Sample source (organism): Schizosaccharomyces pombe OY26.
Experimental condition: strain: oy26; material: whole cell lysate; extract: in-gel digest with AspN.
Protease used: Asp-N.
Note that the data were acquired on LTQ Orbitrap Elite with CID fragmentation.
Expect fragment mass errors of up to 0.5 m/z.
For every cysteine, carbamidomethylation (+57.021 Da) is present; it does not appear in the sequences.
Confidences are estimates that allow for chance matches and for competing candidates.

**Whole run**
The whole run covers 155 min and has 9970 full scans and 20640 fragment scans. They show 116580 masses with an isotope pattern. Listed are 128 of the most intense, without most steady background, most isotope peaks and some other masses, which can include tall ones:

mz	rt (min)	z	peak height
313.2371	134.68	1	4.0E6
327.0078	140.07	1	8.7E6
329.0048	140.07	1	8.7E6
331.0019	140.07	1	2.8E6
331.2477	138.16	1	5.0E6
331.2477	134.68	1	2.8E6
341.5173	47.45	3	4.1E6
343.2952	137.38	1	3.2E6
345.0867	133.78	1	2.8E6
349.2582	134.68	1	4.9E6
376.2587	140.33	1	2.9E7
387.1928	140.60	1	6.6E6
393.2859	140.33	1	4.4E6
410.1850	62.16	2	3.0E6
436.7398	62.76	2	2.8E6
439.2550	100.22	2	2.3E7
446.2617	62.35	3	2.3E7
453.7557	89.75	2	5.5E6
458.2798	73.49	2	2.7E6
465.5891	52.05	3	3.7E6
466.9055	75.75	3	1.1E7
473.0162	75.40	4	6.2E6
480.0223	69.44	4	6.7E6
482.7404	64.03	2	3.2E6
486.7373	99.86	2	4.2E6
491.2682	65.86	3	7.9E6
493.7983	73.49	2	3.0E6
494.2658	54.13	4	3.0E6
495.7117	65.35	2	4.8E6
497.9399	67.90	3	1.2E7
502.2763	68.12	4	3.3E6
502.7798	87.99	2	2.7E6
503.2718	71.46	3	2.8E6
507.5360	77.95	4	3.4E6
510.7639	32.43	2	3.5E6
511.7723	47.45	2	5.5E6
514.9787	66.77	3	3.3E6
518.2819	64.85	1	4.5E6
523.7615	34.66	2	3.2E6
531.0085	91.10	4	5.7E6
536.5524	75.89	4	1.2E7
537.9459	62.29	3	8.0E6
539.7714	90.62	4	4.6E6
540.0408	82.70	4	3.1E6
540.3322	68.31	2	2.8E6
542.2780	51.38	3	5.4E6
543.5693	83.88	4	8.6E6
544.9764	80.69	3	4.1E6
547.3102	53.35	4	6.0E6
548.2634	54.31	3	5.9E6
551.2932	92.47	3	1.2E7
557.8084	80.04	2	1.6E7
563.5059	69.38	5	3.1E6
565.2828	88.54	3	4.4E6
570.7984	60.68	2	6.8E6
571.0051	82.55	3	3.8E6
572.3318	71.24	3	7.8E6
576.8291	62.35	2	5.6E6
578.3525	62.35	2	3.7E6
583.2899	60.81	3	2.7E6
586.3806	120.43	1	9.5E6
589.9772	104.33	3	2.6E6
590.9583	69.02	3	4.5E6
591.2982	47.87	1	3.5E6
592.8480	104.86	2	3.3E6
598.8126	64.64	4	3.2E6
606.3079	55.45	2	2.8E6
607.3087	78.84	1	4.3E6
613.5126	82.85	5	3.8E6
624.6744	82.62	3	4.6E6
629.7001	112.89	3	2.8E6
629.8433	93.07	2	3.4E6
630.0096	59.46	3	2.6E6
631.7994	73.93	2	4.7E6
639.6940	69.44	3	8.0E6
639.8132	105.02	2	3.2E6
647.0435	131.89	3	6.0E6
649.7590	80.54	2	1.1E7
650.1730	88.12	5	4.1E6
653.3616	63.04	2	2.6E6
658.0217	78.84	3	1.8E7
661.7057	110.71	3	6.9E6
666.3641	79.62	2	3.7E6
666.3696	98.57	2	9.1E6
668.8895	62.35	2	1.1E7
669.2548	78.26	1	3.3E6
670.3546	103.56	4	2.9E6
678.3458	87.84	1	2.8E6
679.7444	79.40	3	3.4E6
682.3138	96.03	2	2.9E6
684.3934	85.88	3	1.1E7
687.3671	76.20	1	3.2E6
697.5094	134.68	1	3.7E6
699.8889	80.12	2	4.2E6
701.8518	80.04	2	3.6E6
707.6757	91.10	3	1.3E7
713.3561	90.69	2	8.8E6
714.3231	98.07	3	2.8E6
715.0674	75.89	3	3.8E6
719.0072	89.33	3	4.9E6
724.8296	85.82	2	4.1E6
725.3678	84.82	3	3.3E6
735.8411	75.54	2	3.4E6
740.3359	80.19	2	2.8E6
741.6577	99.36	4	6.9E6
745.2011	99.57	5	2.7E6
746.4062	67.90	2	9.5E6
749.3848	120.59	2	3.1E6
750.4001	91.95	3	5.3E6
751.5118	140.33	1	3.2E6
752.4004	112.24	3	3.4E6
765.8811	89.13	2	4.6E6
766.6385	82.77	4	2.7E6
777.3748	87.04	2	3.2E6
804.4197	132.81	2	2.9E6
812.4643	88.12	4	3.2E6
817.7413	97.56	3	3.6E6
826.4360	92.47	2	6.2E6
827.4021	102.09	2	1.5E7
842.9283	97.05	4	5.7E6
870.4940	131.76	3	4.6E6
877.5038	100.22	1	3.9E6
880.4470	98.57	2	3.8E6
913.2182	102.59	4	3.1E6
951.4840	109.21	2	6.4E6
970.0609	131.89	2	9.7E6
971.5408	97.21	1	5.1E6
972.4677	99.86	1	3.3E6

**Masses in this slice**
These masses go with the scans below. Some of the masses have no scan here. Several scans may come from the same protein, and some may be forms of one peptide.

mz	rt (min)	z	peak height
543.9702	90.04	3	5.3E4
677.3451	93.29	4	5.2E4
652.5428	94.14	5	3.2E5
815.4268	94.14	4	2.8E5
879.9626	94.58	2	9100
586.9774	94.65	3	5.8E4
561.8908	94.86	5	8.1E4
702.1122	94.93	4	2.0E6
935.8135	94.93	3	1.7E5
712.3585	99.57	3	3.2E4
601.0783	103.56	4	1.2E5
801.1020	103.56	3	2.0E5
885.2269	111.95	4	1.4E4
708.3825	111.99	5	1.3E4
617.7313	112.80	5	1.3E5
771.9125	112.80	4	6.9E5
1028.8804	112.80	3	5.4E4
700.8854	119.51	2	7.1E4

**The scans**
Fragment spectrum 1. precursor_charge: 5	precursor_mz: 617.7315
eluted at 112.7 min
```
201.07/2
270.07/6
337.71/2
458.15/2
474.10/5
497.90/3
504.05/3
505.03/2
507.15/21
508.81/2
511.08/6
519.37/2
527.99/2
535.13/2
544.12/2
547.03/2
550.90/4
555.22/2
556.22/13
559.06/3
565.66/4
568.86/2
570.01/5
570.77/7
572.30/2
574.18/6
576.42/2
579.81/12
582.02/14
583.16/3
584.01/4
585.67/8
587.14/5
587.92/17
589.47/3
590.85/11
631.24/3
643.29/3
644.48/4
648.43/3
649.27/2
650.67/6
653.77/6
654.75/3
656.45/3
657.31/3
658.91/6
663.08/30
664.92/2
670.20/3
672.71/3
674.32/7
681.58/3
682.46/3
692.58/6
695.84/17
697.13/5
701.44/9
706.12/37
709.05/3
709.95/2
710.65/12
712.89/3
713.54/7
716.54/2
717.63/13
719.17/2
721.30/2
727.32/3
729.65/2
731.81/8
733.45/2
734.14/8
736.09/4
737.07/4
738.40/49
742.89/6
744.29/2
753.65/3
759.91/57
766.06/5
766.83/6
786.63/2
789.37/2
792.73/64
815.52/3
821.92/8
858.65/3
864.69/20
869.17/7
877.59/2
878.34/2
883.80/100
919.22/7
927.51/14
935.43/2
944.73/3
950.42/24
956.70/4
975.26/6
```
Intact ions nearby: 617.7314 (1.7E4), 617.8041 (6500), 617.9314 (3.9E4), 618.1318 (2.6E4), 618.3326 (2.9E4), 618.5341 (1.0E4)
Candidates, best first:
  DLNNAREISRHIVFAVLKQAVSEGMSTV | 0.99
Source protein: NAD-dependent malic enzyme (mae2, P40375)
Fragment assignments: [(883.80, "b24+++"), (792.73, "b21+++"), (759.91, "b13++ or b20+++"), (864.69, "b23+++"), (927.51, "b25+++"), (556.22, "b14+++"), (579.81, "b15+++"), (710.65, "y14++ or b12++"), (701.44, "y14-H2O++ or b12-H2O++")]

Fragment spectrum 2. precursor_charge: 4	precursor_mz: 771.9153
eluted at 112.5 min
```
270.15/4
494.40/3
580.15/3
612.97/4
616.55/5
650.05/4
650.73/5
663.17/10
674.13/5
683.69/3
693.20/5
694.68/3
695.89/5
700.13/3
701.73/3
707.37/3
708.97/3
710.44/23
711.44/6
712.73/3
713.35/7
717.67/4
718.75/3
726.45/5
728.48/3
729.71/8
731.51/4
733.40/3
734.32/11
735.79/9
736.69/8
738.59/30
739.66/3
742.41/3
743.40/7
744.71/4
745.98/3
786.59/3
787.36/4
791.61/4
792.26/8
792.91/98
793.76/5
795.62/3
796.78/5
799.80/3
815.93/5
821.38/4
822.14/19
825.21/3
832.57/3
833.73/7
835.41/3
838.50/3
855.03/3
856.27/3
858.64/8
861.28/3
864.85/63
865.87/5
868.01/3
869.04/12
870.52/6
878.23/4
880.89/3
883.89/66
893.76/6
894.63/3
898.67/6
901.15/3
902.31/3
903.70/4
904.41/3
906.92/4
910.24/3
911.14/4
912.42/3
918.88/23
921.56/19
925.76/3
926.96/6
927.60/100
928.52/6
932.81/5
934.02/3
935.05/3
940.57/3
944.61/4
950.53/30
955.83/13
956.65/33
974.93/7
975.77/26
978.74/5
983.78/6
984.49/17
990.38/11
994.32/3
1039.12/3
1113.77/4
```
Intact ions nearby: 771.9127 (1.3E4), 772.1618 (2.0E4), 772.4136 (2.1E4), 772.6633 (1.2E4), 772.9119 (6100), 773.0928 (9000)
Same neutral mass as scan 1, at another charge and at about the same time. Recurring here: that scan's b21+++, b23+++, b24+++ and b25+++.
Candidates, best first:
  DLNNAREISRHIVFAVLKQAVSEGMSTV | 0.90
Source protein: NAD-dependent malic enzyme (mae2, P40375)
Fragment assignments: [(927.60, "b25+++"), (792.91, "b21+++"), (883.89, "b24+++"), (864.85, "b23+++"), (956.65, "b26+++"), (918.88, "b16++"), (869.04, "b15++"), (735.79, "b19+++")]

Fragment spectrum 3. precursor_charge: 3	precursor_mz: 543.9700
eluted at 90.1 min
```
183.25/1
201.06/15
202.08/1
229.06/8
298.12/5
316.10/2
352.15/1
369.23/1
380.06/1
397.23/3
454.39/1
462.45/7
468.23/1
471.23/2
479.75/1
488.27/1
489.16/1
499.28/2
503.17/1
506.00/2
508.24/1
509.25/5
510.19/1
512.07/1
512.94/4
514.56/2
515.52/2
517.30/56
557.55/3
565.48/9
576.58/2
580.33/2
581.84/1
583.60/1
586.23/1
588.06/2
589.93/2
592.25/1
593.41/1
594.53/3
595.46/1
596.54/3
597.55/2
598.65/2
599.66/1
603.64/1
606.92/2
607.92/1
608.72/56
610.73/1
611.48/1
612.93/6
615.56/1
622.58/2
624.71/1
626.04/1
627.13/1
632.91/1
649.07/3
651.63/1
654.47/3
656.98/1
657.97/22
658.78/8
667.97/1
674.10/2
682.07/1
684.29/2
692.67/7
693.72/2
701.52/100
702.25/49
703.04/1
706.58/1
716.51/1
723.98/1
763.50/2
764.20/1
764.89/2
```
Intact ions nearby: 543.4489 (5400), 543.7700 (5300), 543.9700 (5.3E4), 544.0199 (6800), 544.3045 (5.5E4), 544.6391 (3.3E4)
Candidates, best first:
  DLSVGEALLKRPANF | 0.99
Source protein: 5'-AMP-activated protein kinase subunit gamma (cbs2, Q10343)
Fragment assignments: [(701.52, "y13++"), (608.72, "y11++"), (657.97, "y12++"), (201.06, "a2"), (229.06, "b2"), (298.12, "b3-H2O"), (397.23, "b4-H2O"), (515.52, "y9++"), (316.10, "b3")]

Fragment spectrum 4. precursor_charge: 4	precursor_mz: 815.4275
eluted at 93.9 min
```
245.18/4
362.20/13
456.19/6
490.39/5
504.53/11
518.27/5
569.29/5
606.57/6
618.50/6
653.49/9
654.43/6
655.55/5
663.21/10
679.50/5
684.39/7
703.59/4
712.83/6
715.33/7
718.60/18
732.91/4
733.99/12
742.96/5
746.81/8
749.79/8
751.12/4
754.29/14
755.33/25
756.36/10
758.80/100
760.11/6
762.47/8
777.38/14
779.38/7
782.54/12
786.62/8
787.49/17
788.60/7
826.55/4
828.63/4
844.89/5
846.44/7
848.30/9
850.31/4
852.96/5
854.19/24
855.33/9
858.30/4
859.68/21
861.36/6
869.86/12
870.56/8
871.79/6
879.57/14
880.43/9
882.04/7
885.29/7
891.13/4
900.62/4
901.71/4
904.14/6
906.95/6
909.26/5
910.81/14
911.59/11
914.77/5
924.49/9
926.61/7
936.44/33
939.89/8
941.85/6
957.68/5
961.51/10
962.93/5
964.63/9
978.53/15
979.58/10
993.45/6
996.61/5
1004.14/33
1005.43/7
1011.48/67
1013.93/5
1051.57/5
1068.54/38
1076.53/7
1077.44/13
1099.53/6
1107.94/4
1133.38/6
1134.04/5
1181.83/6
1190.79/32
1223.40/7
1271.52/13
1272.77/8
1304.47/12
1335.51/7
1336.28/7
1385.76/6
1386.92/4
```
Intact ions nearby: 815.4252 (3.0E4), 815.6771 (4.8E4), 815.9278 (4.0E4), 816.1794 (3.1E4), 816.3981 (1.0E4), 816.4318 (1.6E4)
Candidates, best first:
  DLPKDDAKLKEWIIEREWNPEYKPFV | 0.99
Source protein: NAD-dependent malic enzyme (mae2, P40375)
Fragment assignments: [(1190.79, "b19++"), (755.33, "b7"), (854.19, "y13++"), (978.53, "b9-H2O or y23+++"), (879.57, "y7"), (910.81, "y14++"), (777.38, "b13++"), (362.20, "y3"), (782.54, "y6"), (869.86, "b21+++"), (756.36, "b7 iso1"), (880.43, "y7 iso1"), (653.49, "y5"), (684.39, "b6"), (993.45, "y8"), (996.61, "b9"), (490.39, "y4"), (569.29, "b5")]

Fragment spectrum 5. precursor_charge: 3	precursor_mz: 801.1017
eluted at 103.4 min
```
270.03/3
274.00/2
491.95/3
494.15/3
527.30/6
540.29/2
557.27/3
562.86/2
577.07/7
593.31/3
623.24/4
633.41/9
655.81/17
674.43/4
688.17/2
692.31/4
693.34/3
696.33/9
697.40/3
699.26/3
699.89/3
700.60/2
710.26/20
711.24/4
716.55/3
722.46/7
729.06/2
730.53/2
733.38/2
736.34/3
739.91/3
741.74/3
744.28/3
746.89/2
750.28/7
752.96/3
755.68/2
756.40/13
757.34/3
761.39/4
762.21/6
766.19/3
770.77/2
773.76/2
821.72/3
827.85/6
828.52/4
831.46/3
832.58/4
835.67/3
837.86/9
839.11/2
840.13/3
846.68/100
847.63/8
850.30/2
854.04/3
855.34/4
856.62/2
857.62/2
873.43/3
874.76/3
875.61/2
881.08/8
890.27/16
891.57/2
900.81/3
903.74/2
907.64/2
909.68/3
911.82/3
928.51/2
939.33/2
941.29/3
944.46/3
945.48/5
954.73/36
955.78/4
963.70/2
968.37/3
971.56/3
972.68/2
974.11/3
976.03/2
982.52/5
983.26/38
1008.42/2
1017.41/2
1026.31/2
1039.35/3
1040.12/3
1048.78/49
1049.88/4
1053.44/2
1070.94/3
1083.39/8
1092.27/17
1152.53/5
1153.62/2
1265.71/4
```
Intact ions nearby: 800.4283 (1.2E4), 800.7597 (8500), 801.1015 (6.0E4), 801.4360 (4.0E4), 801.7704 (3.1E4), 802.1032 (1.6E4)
Candidates, best first:
  EISRHIVFAVLKQAVSEGMSTV | 0.99
Source protein: NAD-dependent malic enzyme (mae2, P40375)
Fragment assignments: [(846.68, "b15++"), (1048.78, "b19++"), (983.26, "b18++"), (954.73, "b17++"), (710.26, "y7"), (1092.27, "b20++"), (655.81, "b18+++"), (890.27, "b16++ or y17++"), (756.40, "b21-H2O+++ or b21-NH3+++"), (633.41, "b11++"), (837.86, "b15-H2O++ or b15-NH3++"), (982.52, "b8"), (1152.53, "b10"), (711.24, "y7 iso1"), (1265.71, "b11"), (736.34, "b6"), (494.15, "y5"), (1153.62, "b10 iso1"), (1008.42, "y10")]

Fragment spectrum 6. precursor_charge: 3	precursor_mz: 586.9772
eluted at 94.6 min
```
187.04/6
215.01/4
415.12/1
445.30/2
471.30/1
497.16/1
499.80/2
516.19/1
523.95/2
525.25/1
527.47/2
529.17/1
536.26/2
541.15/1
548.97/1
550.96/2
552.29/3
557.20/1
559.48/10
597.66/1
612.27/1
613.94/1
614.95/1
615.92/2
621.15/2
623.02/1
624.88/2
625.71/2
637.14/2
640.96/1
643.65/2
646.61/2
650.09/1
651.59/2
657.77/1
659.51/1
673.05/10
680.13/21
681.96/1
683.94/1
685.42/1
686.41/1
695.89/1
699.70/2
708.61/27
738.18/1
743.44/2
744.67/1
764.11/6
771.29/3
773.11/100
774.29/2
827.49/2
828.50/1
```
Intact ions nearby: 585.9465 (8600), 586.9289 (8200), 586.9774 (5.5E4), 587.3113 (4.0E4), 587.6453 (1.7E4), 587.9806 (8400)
Candidates, best first:
  DVEANIAALMQATKQR | 0.90
Source protein: Probable 26S proteasome regulatory subunit rpn3 (rpn3, O42897)
Fragment assignments: [(773.11, "y14++"), (708.61, "y13++"), (673.05, "y12++"), (559.48, "y10++"), (764.11, "y14-H2O++"), (187.04, "a2"), (215.01, "b2"), (615.92, "y11++"), (523.95, "y9++")]

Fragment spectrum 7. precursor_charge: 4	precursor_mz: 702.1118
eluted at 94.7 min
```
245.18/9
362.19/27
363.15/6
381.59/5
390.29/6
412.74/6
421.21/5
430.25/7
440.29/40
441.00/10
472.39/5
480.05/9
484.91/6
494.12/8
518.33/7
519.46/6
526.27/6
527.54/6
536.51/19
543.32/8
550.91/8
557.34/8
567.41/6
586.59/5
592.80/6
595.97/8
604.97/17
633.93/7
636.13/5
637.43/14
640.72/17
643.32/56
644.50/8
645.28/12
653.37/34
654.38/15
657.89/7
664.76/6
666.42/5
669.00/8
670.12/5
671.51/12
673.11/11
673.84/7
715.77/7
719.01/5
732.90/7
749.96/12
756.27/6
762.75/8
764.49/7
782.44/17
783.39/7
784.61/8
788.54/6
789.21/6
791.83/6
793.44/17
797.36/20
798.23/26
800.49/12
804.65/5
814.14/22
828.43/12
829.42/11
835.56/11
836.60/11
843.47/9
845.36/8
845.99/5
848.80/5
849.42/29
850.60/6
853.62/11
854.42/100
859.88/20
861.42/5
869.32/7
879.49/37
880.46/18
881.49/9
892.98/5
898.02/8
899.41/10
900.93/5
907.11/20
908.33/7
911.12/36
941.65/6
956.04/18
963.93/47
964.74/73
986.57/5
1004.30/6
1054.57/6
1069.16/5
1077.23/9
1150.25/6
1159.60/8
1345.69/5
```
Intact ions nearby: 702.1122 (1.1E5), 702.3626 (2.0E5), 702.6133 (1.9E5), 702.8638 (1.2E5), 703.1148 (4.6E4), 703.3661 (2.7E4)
Relative to scan 4, this peptide measures about 453.26 Da lighter. The peaks in common include scan 4's y3, y5, y6, y7 and y13++. Shifted by that mass, divided by the ion's charge: scan 4's b9 to 543.32 (b5 here), b19++ to 963.93 (b15++ here).
Candidates, best first:
  DDAKLKEWIIEREWNPEYKPFV | 0.99
Source protein: NAD-dependent malic enzyme (mae2, P40375)
Fragment assignments: [(854.42, "y13++"), (643.32, "b15+++"), (963.93, "b15++"), (440.29, "y7++"), (879.49, "y7"), (653.37, "y5"), (362.19, "y3"), (814.14, "b13++"), (907.11, "b14++"), (797.36, "y12++"), (880.46, "y7 iso1"), (782.44, "y6"), (800.49, "b7"), (671.51, "b11++ or b6"), (835.56, "y19+++"), (1077.23, "b17++"), (543.32, "b5"), (430.25, "b4"), (732.90, "y11++"), (764.49, "y6-H2O"), (363.15, "y3 iso1"), (986.57, "b8"), (1345.69, "y21++")]

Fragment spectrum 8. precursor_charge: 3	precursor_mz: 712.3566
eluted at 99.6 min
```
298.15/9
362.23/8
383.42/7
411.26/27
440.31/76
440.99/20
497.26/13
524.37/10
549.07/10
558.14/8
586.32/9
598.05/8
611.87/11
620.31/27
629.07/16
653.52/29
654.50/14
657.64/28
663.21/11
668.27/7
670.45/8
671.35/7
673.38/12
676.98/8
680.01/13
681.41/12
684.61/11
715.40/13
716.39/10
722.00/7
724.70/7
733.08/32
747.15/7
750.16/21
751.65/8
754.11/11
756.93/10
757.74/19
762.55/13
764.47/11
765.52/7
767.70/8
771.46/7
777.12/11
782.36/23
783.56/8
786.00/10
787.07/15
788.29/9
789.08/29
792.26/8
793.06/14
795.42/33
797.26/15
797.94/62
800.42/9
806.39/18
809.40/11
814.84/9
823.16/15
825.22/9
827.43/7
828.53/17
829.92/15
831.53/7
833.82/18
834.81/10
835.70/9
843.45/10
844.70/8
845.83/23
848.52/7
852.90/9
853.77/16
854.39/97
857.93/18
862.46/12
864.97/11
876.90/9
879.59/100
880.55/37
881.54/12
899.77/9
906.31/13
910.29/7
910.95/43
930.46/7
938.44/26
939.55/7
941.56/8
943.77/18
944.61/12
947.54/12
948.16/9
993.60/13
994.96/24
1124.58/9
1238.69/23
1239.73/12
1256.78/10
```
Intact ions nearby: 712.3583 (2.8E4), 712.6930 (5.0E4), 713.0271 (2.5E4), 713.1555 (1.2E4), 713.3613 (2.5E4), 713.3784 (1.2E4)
Against scan 7, the neutral mass is about 670.37 Da lighter. The peaks in common include that scan's y3, y5, y6, y7, y7++, y11++ and y13++. Shifted by that mass, divided by the ion's charge: scan 7's b15++ to 629.07 (b9++ here).
Candidates, best first:
  EWIIEREWNPEYKPFV | 0.99
Source protein: NAD-dependent malic enzyme (mae2, P40375)
Fragment assignments: [(879.59, "y7"), (854.39, "y13++"), (440.31, "y7++"), (910.95, "y14++"), (880.55, "y7 iso1"), (733.08, "y11++"), (653.52, "y5"), (411.26, "b3-H2O"), (782.36, "y6"), (629.07, "b9++"), (654.50, "y5 iso1"), (993.60, "y8"), (497.26, "y8++"), (764.47, "y6-H2O"), (1256.78, "b9"), (524.37, "b4-H2O"), (362.23, "y3"), (783.56, "y6 iso1"), (827.43, "b6")]

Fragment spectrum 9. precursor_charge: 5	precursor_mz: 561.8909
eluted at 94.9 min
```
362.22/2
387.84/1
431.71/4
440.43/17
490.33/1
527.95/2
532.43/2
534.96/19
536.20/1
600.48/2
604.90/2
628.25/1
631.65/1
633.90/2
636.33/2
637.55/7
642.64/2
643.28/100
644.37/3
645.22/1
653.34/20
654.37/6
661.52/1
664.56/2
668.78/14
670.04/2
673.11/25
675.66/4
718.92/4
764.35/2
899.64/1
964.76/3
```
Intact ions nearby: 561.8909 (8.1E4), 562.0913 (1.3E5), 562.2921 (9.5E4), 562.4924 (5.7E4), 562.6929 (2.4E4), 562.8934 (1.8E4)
Same neutral mass as scan 7, in a different charge state and at about the same time. The peaks in common include that scan's b15+++, y3, y5 and y7++.
Candidates, best first:
  DDAKLKEWIIEREWNPEYKPFV | 0.90
Source protein: NAD-dependent malic enzyme (mae2, P40375)
Fragment assignments: [(643.28, "b15+++"), (653.34, "y5"), (440.43, "y7++"), (362.22, "y3")]

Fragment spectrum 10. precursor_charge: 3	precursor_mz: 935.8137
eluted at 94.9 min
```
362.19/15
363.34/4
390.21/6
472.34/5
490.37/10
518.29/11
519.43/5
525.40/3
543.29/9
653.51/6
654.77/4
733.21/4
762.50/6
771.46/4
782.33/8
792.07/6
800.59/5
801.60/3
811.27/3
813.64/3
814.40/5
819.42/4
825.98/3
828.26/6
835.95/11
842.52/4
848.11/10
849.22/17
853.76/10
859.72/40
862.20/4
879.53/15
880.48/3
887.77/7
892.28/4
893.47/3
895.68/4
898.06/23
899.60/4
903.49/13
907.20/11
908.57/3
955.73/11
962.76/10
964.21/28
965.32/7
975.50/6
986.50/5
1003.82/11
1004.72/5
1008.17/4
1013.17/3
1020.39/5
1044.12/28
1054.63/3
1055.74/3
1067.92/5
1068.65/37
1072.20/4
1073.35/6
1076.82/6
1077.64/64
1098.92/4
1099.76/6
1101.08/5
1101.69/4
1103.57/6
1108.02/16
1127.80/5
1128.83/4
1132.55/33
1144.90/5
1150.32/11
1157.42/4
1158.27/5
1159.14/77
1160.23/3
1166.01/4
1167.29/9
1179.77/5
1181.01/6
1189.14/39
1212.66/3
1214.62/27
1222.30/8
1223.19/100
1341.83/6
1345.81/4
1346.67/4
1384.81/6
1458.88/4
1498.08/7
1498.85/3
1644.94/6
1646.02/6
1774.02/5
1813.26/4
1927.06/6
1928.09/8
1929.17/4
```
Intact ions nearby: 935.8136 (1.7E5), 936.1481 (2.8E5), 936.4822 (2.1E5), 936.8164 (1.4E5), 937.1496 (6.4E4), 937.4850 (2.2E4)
The same neutral mass as scan 7, at another charge and at about the same time. The peaks in common include scan 7's b7, b8, b14++, b15++, y3, y7, y19+++ and y21++.
Candidates, best first:
  DDAKLKEWIIEREWNPEYKPFV | 0.99
Source protein: NAD-dependent malic enzyme (mae2, P40375)
Fragment assignments: [(1132.55, "y17++"), (964.21, "b15++"), (898.06, "b14-H2O++"), (879.53, "y7"), (362.19, "y3"), (907.20, "b14++"), (835.95, "y19+++"), (1003.82, "y15++ or b16-H2O++"), (848.11, "b20+++"), (853.76, "y13++ or y20-NH3+++"), (490.37, "y4"), (543.29, "b5"), (1928.09, "b15 iso1"), (975.50, "y8-H2O"), (1099.76, "b9"), (1927.06, "b15"), (1341.83, "b11"), (986.50, "b8"), (800.59, "b7"), (472.34, "y4-H2O"), (363.34, "y3 iso1"), (1345.81, "y21++"), (801.60, "b7 iso1"), (880.48, "y7 iso1"), (1212.66, "b10")]

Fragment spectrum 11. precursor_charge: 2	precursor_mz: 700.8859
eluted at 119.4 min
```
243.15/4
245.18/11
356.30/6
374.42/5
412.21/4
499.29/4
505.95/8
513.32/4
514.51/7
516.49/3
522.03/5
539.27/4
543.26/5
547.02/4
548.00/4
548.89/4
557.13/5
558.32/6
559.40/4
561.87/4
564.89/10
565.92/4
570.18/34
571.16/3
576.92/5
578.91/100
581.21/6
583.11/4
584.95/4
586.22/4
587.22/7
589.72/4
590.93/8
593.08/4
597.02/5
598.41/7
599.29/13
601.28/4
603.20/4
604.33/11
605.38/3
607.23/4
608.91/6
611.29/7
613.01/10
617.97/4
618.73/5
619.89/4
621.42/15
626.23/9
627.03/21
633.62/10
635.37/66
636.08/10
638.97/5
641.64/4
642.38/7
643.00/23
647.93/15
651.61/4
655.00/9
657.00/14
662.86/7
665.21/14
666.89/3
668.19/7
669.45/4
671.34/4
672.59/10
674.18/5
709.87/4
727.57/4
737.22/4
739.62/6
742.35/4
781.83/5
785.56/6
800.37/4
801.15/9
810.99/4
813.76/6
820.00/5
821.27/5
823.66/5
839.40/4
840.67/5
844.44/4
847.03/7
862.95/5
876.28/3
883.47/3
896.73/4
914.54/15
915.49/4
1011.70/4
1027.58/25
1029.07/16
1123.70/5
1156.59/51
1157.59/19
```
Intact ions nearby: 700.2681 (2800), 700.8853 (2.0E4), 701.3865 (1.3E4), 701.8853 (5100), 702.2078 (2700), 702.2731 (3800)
Candidates, best first:
  DNSLKNELLELI | 0.98
Source protein: Probable 26S proteasome regulatory subunit rpn3 (rpn3, O42897)
Fragment assignments: [(578.91, "b10++"), (635.37, "b11++"), (1156.59, "b10"), (1027.58, "b9"), (1157.59, "b10 iso1"), (914.54, "b8"), (245.18, "y2"), (558.32, "b5"), (915.49, "b8 iso1"), (412.21, "b4-H2O")]

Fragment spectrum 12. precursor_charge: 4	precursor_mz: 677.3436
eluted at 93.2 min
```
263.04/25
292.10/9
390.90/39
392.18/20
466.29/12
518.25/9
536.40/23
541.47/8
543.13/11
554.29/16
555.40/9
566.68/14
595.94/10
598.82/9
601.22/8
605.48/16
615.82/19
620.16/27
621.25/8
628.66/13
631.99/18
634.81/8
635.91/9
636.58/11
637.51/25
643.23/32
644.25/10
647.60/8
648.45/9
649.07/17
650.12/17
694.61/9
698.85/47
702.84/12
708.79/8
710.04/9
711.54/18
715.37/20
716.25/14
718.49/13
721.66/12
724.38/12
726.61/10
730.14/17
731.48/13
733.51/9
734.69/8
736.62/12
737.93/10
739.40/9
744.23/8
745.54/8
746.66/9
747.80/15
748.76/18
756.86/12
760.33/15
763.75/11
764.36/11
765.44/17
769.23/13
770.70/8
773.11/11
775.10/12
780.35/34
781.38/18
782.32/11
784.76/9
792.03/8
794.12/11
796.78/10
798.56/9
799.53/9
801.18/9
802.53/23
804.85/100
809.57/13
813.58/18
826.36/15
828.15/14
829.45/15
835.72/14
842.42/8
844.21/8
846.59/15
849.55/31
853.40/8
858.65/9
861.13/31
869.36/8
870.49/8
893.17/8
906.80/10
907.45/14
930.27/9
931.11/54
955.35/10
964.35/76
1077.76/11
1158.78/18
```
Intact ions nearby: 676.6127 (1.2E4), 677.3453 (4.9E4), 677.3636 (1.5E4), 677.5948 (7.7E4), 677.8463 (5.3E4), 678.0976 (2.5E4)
Compared with scan 7, the neutral mass is about 99.07 Da lighter. Shared peaks include scan 7's b14++, b15++ and b15+++. Shifted by that mass, divided by the ion's charge: scan 7's y3 to 263.04 (y2 here), y5 to 554.29 (y4 here), y7 to 780.35 (y6 here), y12++ to 747.80 (y11++ here).
Candidates, best first:
  DDAKLKEWIIEREWNPEYKPF | 0.99
Source protein: NAD-dependent malic enzyme (mae2, P40375)
Fragment assignments: [(804.85, "y12++ or b13-H2O++"), (964.35, "b15++"), (390.90, "y6++ or y3"), (780.35, "y6"), (643.23, "b15+++"), (861.13, "y13++"), (263.04, "y2"), (781.38, "y6 iso1"), (1158.78, "b18++"), (554.29, "y4"), (747.80, "y11++"), (906.80, "b14++")]

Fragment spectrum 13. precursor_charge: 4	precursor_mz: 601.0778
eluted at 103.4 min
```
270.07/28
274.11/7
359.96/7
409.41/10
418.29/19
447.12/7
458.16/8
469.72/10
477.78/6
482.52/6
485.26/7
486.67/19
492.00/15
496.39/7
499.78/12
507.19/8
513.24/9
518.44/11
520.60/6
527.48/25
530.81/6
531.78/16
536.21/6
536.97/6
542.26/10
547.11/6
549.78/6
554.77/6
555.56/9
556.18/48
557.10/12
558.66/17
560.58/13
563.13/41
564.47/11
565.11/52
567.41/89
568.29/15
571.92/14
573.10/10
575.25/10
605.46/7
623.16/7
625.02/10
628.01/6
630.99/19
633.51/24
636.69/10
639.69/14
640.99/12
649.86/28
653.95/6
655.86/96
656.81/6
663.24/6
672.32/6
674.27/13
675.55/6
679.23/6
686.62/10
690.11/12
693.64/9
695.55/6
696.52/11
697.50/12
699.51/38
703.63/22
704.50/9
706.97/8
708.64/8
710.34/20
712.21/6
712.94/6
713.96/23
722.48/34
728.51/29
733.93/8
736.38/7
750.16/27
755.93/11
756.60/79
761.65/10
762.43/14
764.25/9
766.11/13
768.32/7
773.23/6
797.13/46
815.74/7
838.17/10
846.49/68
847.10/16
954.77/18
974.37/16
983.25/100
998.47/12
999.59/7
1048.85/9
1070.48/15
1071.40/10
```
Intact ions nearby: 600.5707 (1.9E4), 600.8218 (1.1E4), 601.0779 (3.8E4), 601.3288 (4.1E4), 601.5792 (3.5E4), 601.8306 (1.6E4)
The same neutral mass as scan 5, at another charge and at about the same time. Recurring here: scan 5's b6, b11++, b15++, b17++, b18++, b18+++, b19++ and y7.
Candidates, best first:
  EISRHIVFAVLKQAVSEGMSTV | 0.99
Source protein: NAD-dependent malic enzyme (mae2, P40375)
Fragment assignments: [(983.25, "b18++"), (655.86, "b18+++"), (846.49, "b15++"), (565.11, "b15+++"), (797.13, "b14++"), (699.51, "b19+++"), (527.48, "b9++"), (633.51, "b11++"), (710.34, "y7"), (418.29, "b7++"), (954.77, "b17++"), (492.00, "b8++"), (697.50, "b12++"), (761.65, "b13++"), (1048.85, "b19++"), (736.38, "b6")]

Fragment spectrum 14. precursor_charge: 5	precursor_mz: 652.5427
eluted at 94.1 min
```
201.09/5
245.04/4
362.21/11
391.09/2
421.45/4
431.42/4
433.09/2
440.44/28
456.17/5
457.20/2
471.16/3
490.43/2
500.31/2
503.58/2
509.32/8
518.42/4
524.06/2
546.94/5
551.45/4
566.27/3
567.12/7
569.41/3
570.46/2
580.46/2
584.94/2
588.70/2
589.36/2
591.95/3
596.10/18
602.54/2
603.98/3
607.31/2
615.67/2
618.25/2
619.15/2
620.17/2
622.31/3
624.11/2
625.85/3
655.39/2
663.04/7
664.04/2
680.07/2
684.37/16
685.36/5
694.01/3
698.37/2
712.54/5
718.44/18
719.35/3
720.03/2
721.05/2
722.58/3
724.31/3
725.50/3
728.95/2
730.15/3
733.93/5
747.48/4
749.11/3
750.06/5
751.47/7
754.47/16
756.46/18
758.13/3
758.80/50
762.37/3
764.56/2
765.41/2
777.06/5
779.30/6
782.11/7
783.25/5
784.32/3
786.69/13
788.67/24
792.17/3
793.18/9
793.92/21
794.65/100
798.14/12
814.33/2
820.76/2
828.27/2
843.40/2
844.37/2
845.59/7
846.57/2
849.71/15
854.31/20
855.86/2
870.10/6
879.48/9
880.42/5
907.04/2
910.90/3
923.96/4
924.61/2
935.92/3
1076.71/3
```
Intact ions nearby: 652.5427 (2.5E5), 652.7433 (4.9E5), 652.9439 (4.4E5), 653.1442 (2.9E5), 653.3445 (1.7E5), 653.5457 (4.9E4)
Same neutral mass as scan 4, in a different charge state and at about the same time. The peaks in common include that scan's b5, b6, y3, y4, y7 and y13++.
Candidates, best first:
  DLPKDDAKLKEWIIEREWNPEYKPFV | 0.99
Source protein: NAD-dependent malic enzyme (mae2, P40375)
Fragment assignments: [(440.44, "y7++"), (854.31, "y13++"), (756.46, "b18+++"), (684.37, "b6"), (362.21, "y3"), (879.48, "y7"), (793.18, "y18+++"), (685.36, "b6 iso1"), (201.09, "a2"), (880.42, "y7 iso1"), (569.41, "b5"), (490.43, "y4")]

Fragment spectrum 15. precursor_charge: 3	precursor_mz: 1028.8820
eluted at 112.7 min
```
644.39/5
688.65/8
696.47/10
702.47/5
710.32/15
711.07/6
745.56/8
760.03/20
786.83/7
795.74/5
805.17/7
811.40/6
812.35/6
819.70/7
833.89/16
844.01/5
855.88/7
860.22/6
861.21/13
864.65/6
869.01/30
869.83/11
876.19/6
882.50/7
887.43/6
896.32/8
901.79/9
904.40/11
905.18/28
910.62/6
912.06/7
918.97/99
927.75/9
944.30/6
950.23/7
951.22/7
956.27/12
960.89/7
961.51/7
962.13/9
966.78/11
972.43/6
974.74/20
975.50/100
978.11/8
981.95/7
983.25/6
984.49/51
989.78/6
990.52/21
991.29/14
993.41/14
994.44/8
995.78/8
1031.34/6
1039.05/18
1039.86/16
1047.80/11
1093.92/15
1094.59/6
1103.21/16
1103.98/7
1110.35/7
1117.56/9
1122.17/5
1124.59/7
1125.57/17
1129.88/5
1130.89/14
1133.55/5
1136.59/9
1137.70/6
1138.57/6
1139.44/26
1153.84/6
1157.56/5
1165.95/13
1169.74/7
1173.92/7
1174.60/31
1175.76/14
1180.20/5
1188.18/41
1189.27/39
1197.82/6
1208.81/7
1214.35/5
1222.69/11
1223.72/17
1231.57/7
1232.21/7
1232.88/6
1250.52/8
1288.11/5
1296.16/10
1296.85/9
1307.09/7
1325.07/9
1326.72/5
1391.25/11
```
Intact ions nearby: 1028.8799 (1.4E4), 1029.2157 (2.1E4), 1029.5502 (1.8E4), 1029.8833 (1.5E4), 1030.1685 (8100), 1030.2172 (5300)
Against scan 5, this peptide measures about 683.34 Da heavier. Recurring here: scan 5's y7. Moved by the same mass, divided by the ion's charge: scan 5's b11++ to 975.50 (b17++ here), b15++ to 1188.18 (b21++ here), b17++ to 1296.16 (b23++ here), b18++ to 1325.07 (b24++ here).
Candidates, best first:
  DLNNAREISRHIVFAVLKQAVSEGMSTV | 0.99
Source protein: NAD-dependent malic enzyme (mae2, P40375)
Fragment assignments: [(975.50, "b17++"), (918.97, "b16++"), (1188.18, "b21++"), (869.01, "b15++"), (760.03, "b13++"), (1039.05, "b18++"), (833.89, "y16++ or b14++"), (1103.21, "b19++"), (710.32, "y7"), (1222.69, "b22-H2O++"), (1296.16, "b23++"), (1325.07, "b24++"), (1136.59, "y11"), (1169.74, "b10"), (1137.70, "y11 iso1")]

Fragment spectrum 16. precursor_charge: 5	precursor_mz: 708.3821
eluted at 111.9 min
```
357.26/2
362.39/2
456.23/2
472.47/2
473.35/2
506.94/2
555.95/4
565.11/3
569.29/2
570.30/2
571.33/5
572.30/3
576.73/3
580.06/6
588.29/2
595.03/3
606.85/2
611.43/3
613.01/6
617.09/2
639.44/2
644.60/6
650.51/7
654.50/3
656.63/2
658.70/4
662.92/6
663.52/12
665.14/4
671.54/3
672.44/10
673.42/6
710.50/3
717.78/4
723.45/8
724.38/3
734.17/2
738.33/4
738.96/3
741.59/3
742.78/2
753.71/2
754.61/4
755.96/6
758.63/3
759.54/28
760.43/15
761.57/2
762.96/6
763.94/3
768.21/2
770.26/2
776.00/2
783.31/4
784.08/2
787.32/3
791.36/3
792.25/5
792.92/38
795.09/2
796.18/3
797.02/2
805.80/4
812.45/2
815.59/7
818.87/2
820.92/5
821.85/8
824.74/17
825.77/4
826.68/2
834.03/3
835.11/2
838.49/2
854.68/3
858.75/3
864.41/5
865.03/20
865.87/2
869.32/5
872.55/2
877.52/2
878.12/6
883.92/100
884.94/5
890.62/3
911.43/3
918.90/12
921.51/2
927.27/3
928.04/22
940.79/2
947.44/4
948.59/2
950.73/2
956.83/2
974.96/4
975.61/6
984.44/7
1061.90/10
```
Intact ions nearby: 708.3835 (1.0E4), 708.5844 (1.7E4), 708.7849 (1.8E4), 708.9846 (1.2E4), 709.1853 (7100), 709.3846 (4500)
Relative to scan 2, this peptide measures about 453.24 Da heavier. The peaks in common include scan 2's b16++, b21+++ and b24+++.
Candidates, best first:
  DLNNAREISRHIVFAVLKQAVSEGMSTVDLPK | 0.90
Source protein: NAD-dependent malic enzyme (mae2, P40375)
Fragment assignments: [(883.92, "b24+++"), (792.92, "b21+++"), (759.54, "y7"), (928.04, "y18-H2O++"), (760.43, "y7 iso1"), (918.90, "b16++"), (672.44, "y6"), (571.33, "y5"), (947.44, "y9"), (948.59, "y9 iso1")]

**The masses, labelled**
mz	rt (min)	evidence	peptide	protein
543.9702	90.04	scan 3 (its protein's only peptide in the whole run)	DLSVGEALLKRPANF	cbs2 (rests on one peptide)
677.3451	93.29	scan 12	DDAKLKEWIIEREWNPEYKPF	mae2
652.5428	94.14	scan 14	DLPKDDAKLKEWIIEREWNPEYKPFV	mae2
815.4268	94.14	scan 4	DLPKDDAKLKEWIIEREWNPEYKPFV	mae2
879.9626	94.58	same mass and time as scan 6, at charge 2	DVEANIAALMQATKQR	rpn3
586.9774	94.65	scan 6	DVEANIAALMQATKQR	rpn3
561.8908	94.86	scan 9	DDAKLKEWIIEREWNPEYKPFV	mae2
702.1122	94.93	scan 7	DDAKLKEWIIEREWNPEYKPFV	mae2
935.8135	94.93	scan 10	DDAKLKEWIIEREWNPEYKPFV	mae2
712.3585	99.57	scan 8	EWIIEREWNPEYKPFV	mae2
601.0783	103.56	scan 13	EISRHIVFAVLKQAVSEGMSTV	mae2
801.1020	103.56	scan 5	EISRHIVFAVLKQAVSEGMSTV	mae2
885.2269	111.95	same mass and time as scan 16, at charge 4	DLNNAREISRHIVFAVLKQAVSEGMSTVDLPK	mae2
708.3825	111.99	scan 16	DLNNAREISRHIVFAVLKQAVSEGMSTVDLPK	mae2
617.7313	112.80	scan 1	DLNNAREISRHIVFAVLKQAVSEGMSTV	mae2
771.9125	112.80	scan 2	DLNNAREISRHIVFAVLKQAVSEGMSTV	mae2
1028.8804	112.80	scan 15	DLNNAREISRHIVFAVLKQAVSEGMSTV	mae2
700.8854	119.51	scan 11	DNSLKNELLELI	rpn3

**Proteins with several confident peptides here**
- Scans 1, 2, 4, 5, 7, 8, 9, 10, 12, 13, 14, 15 and 16: 7 peptides of NAD-dependent malic enzyme (mae2, P40375). These scans cover residues 512-565 of its 565 residues.
- Scans 6 and 11: 2 peptides of Probable 26S proteasome regulatory subunit rpn3 (rpn3, O42897). These scans cover residues 39-54 and 89-100 of its 497 residues.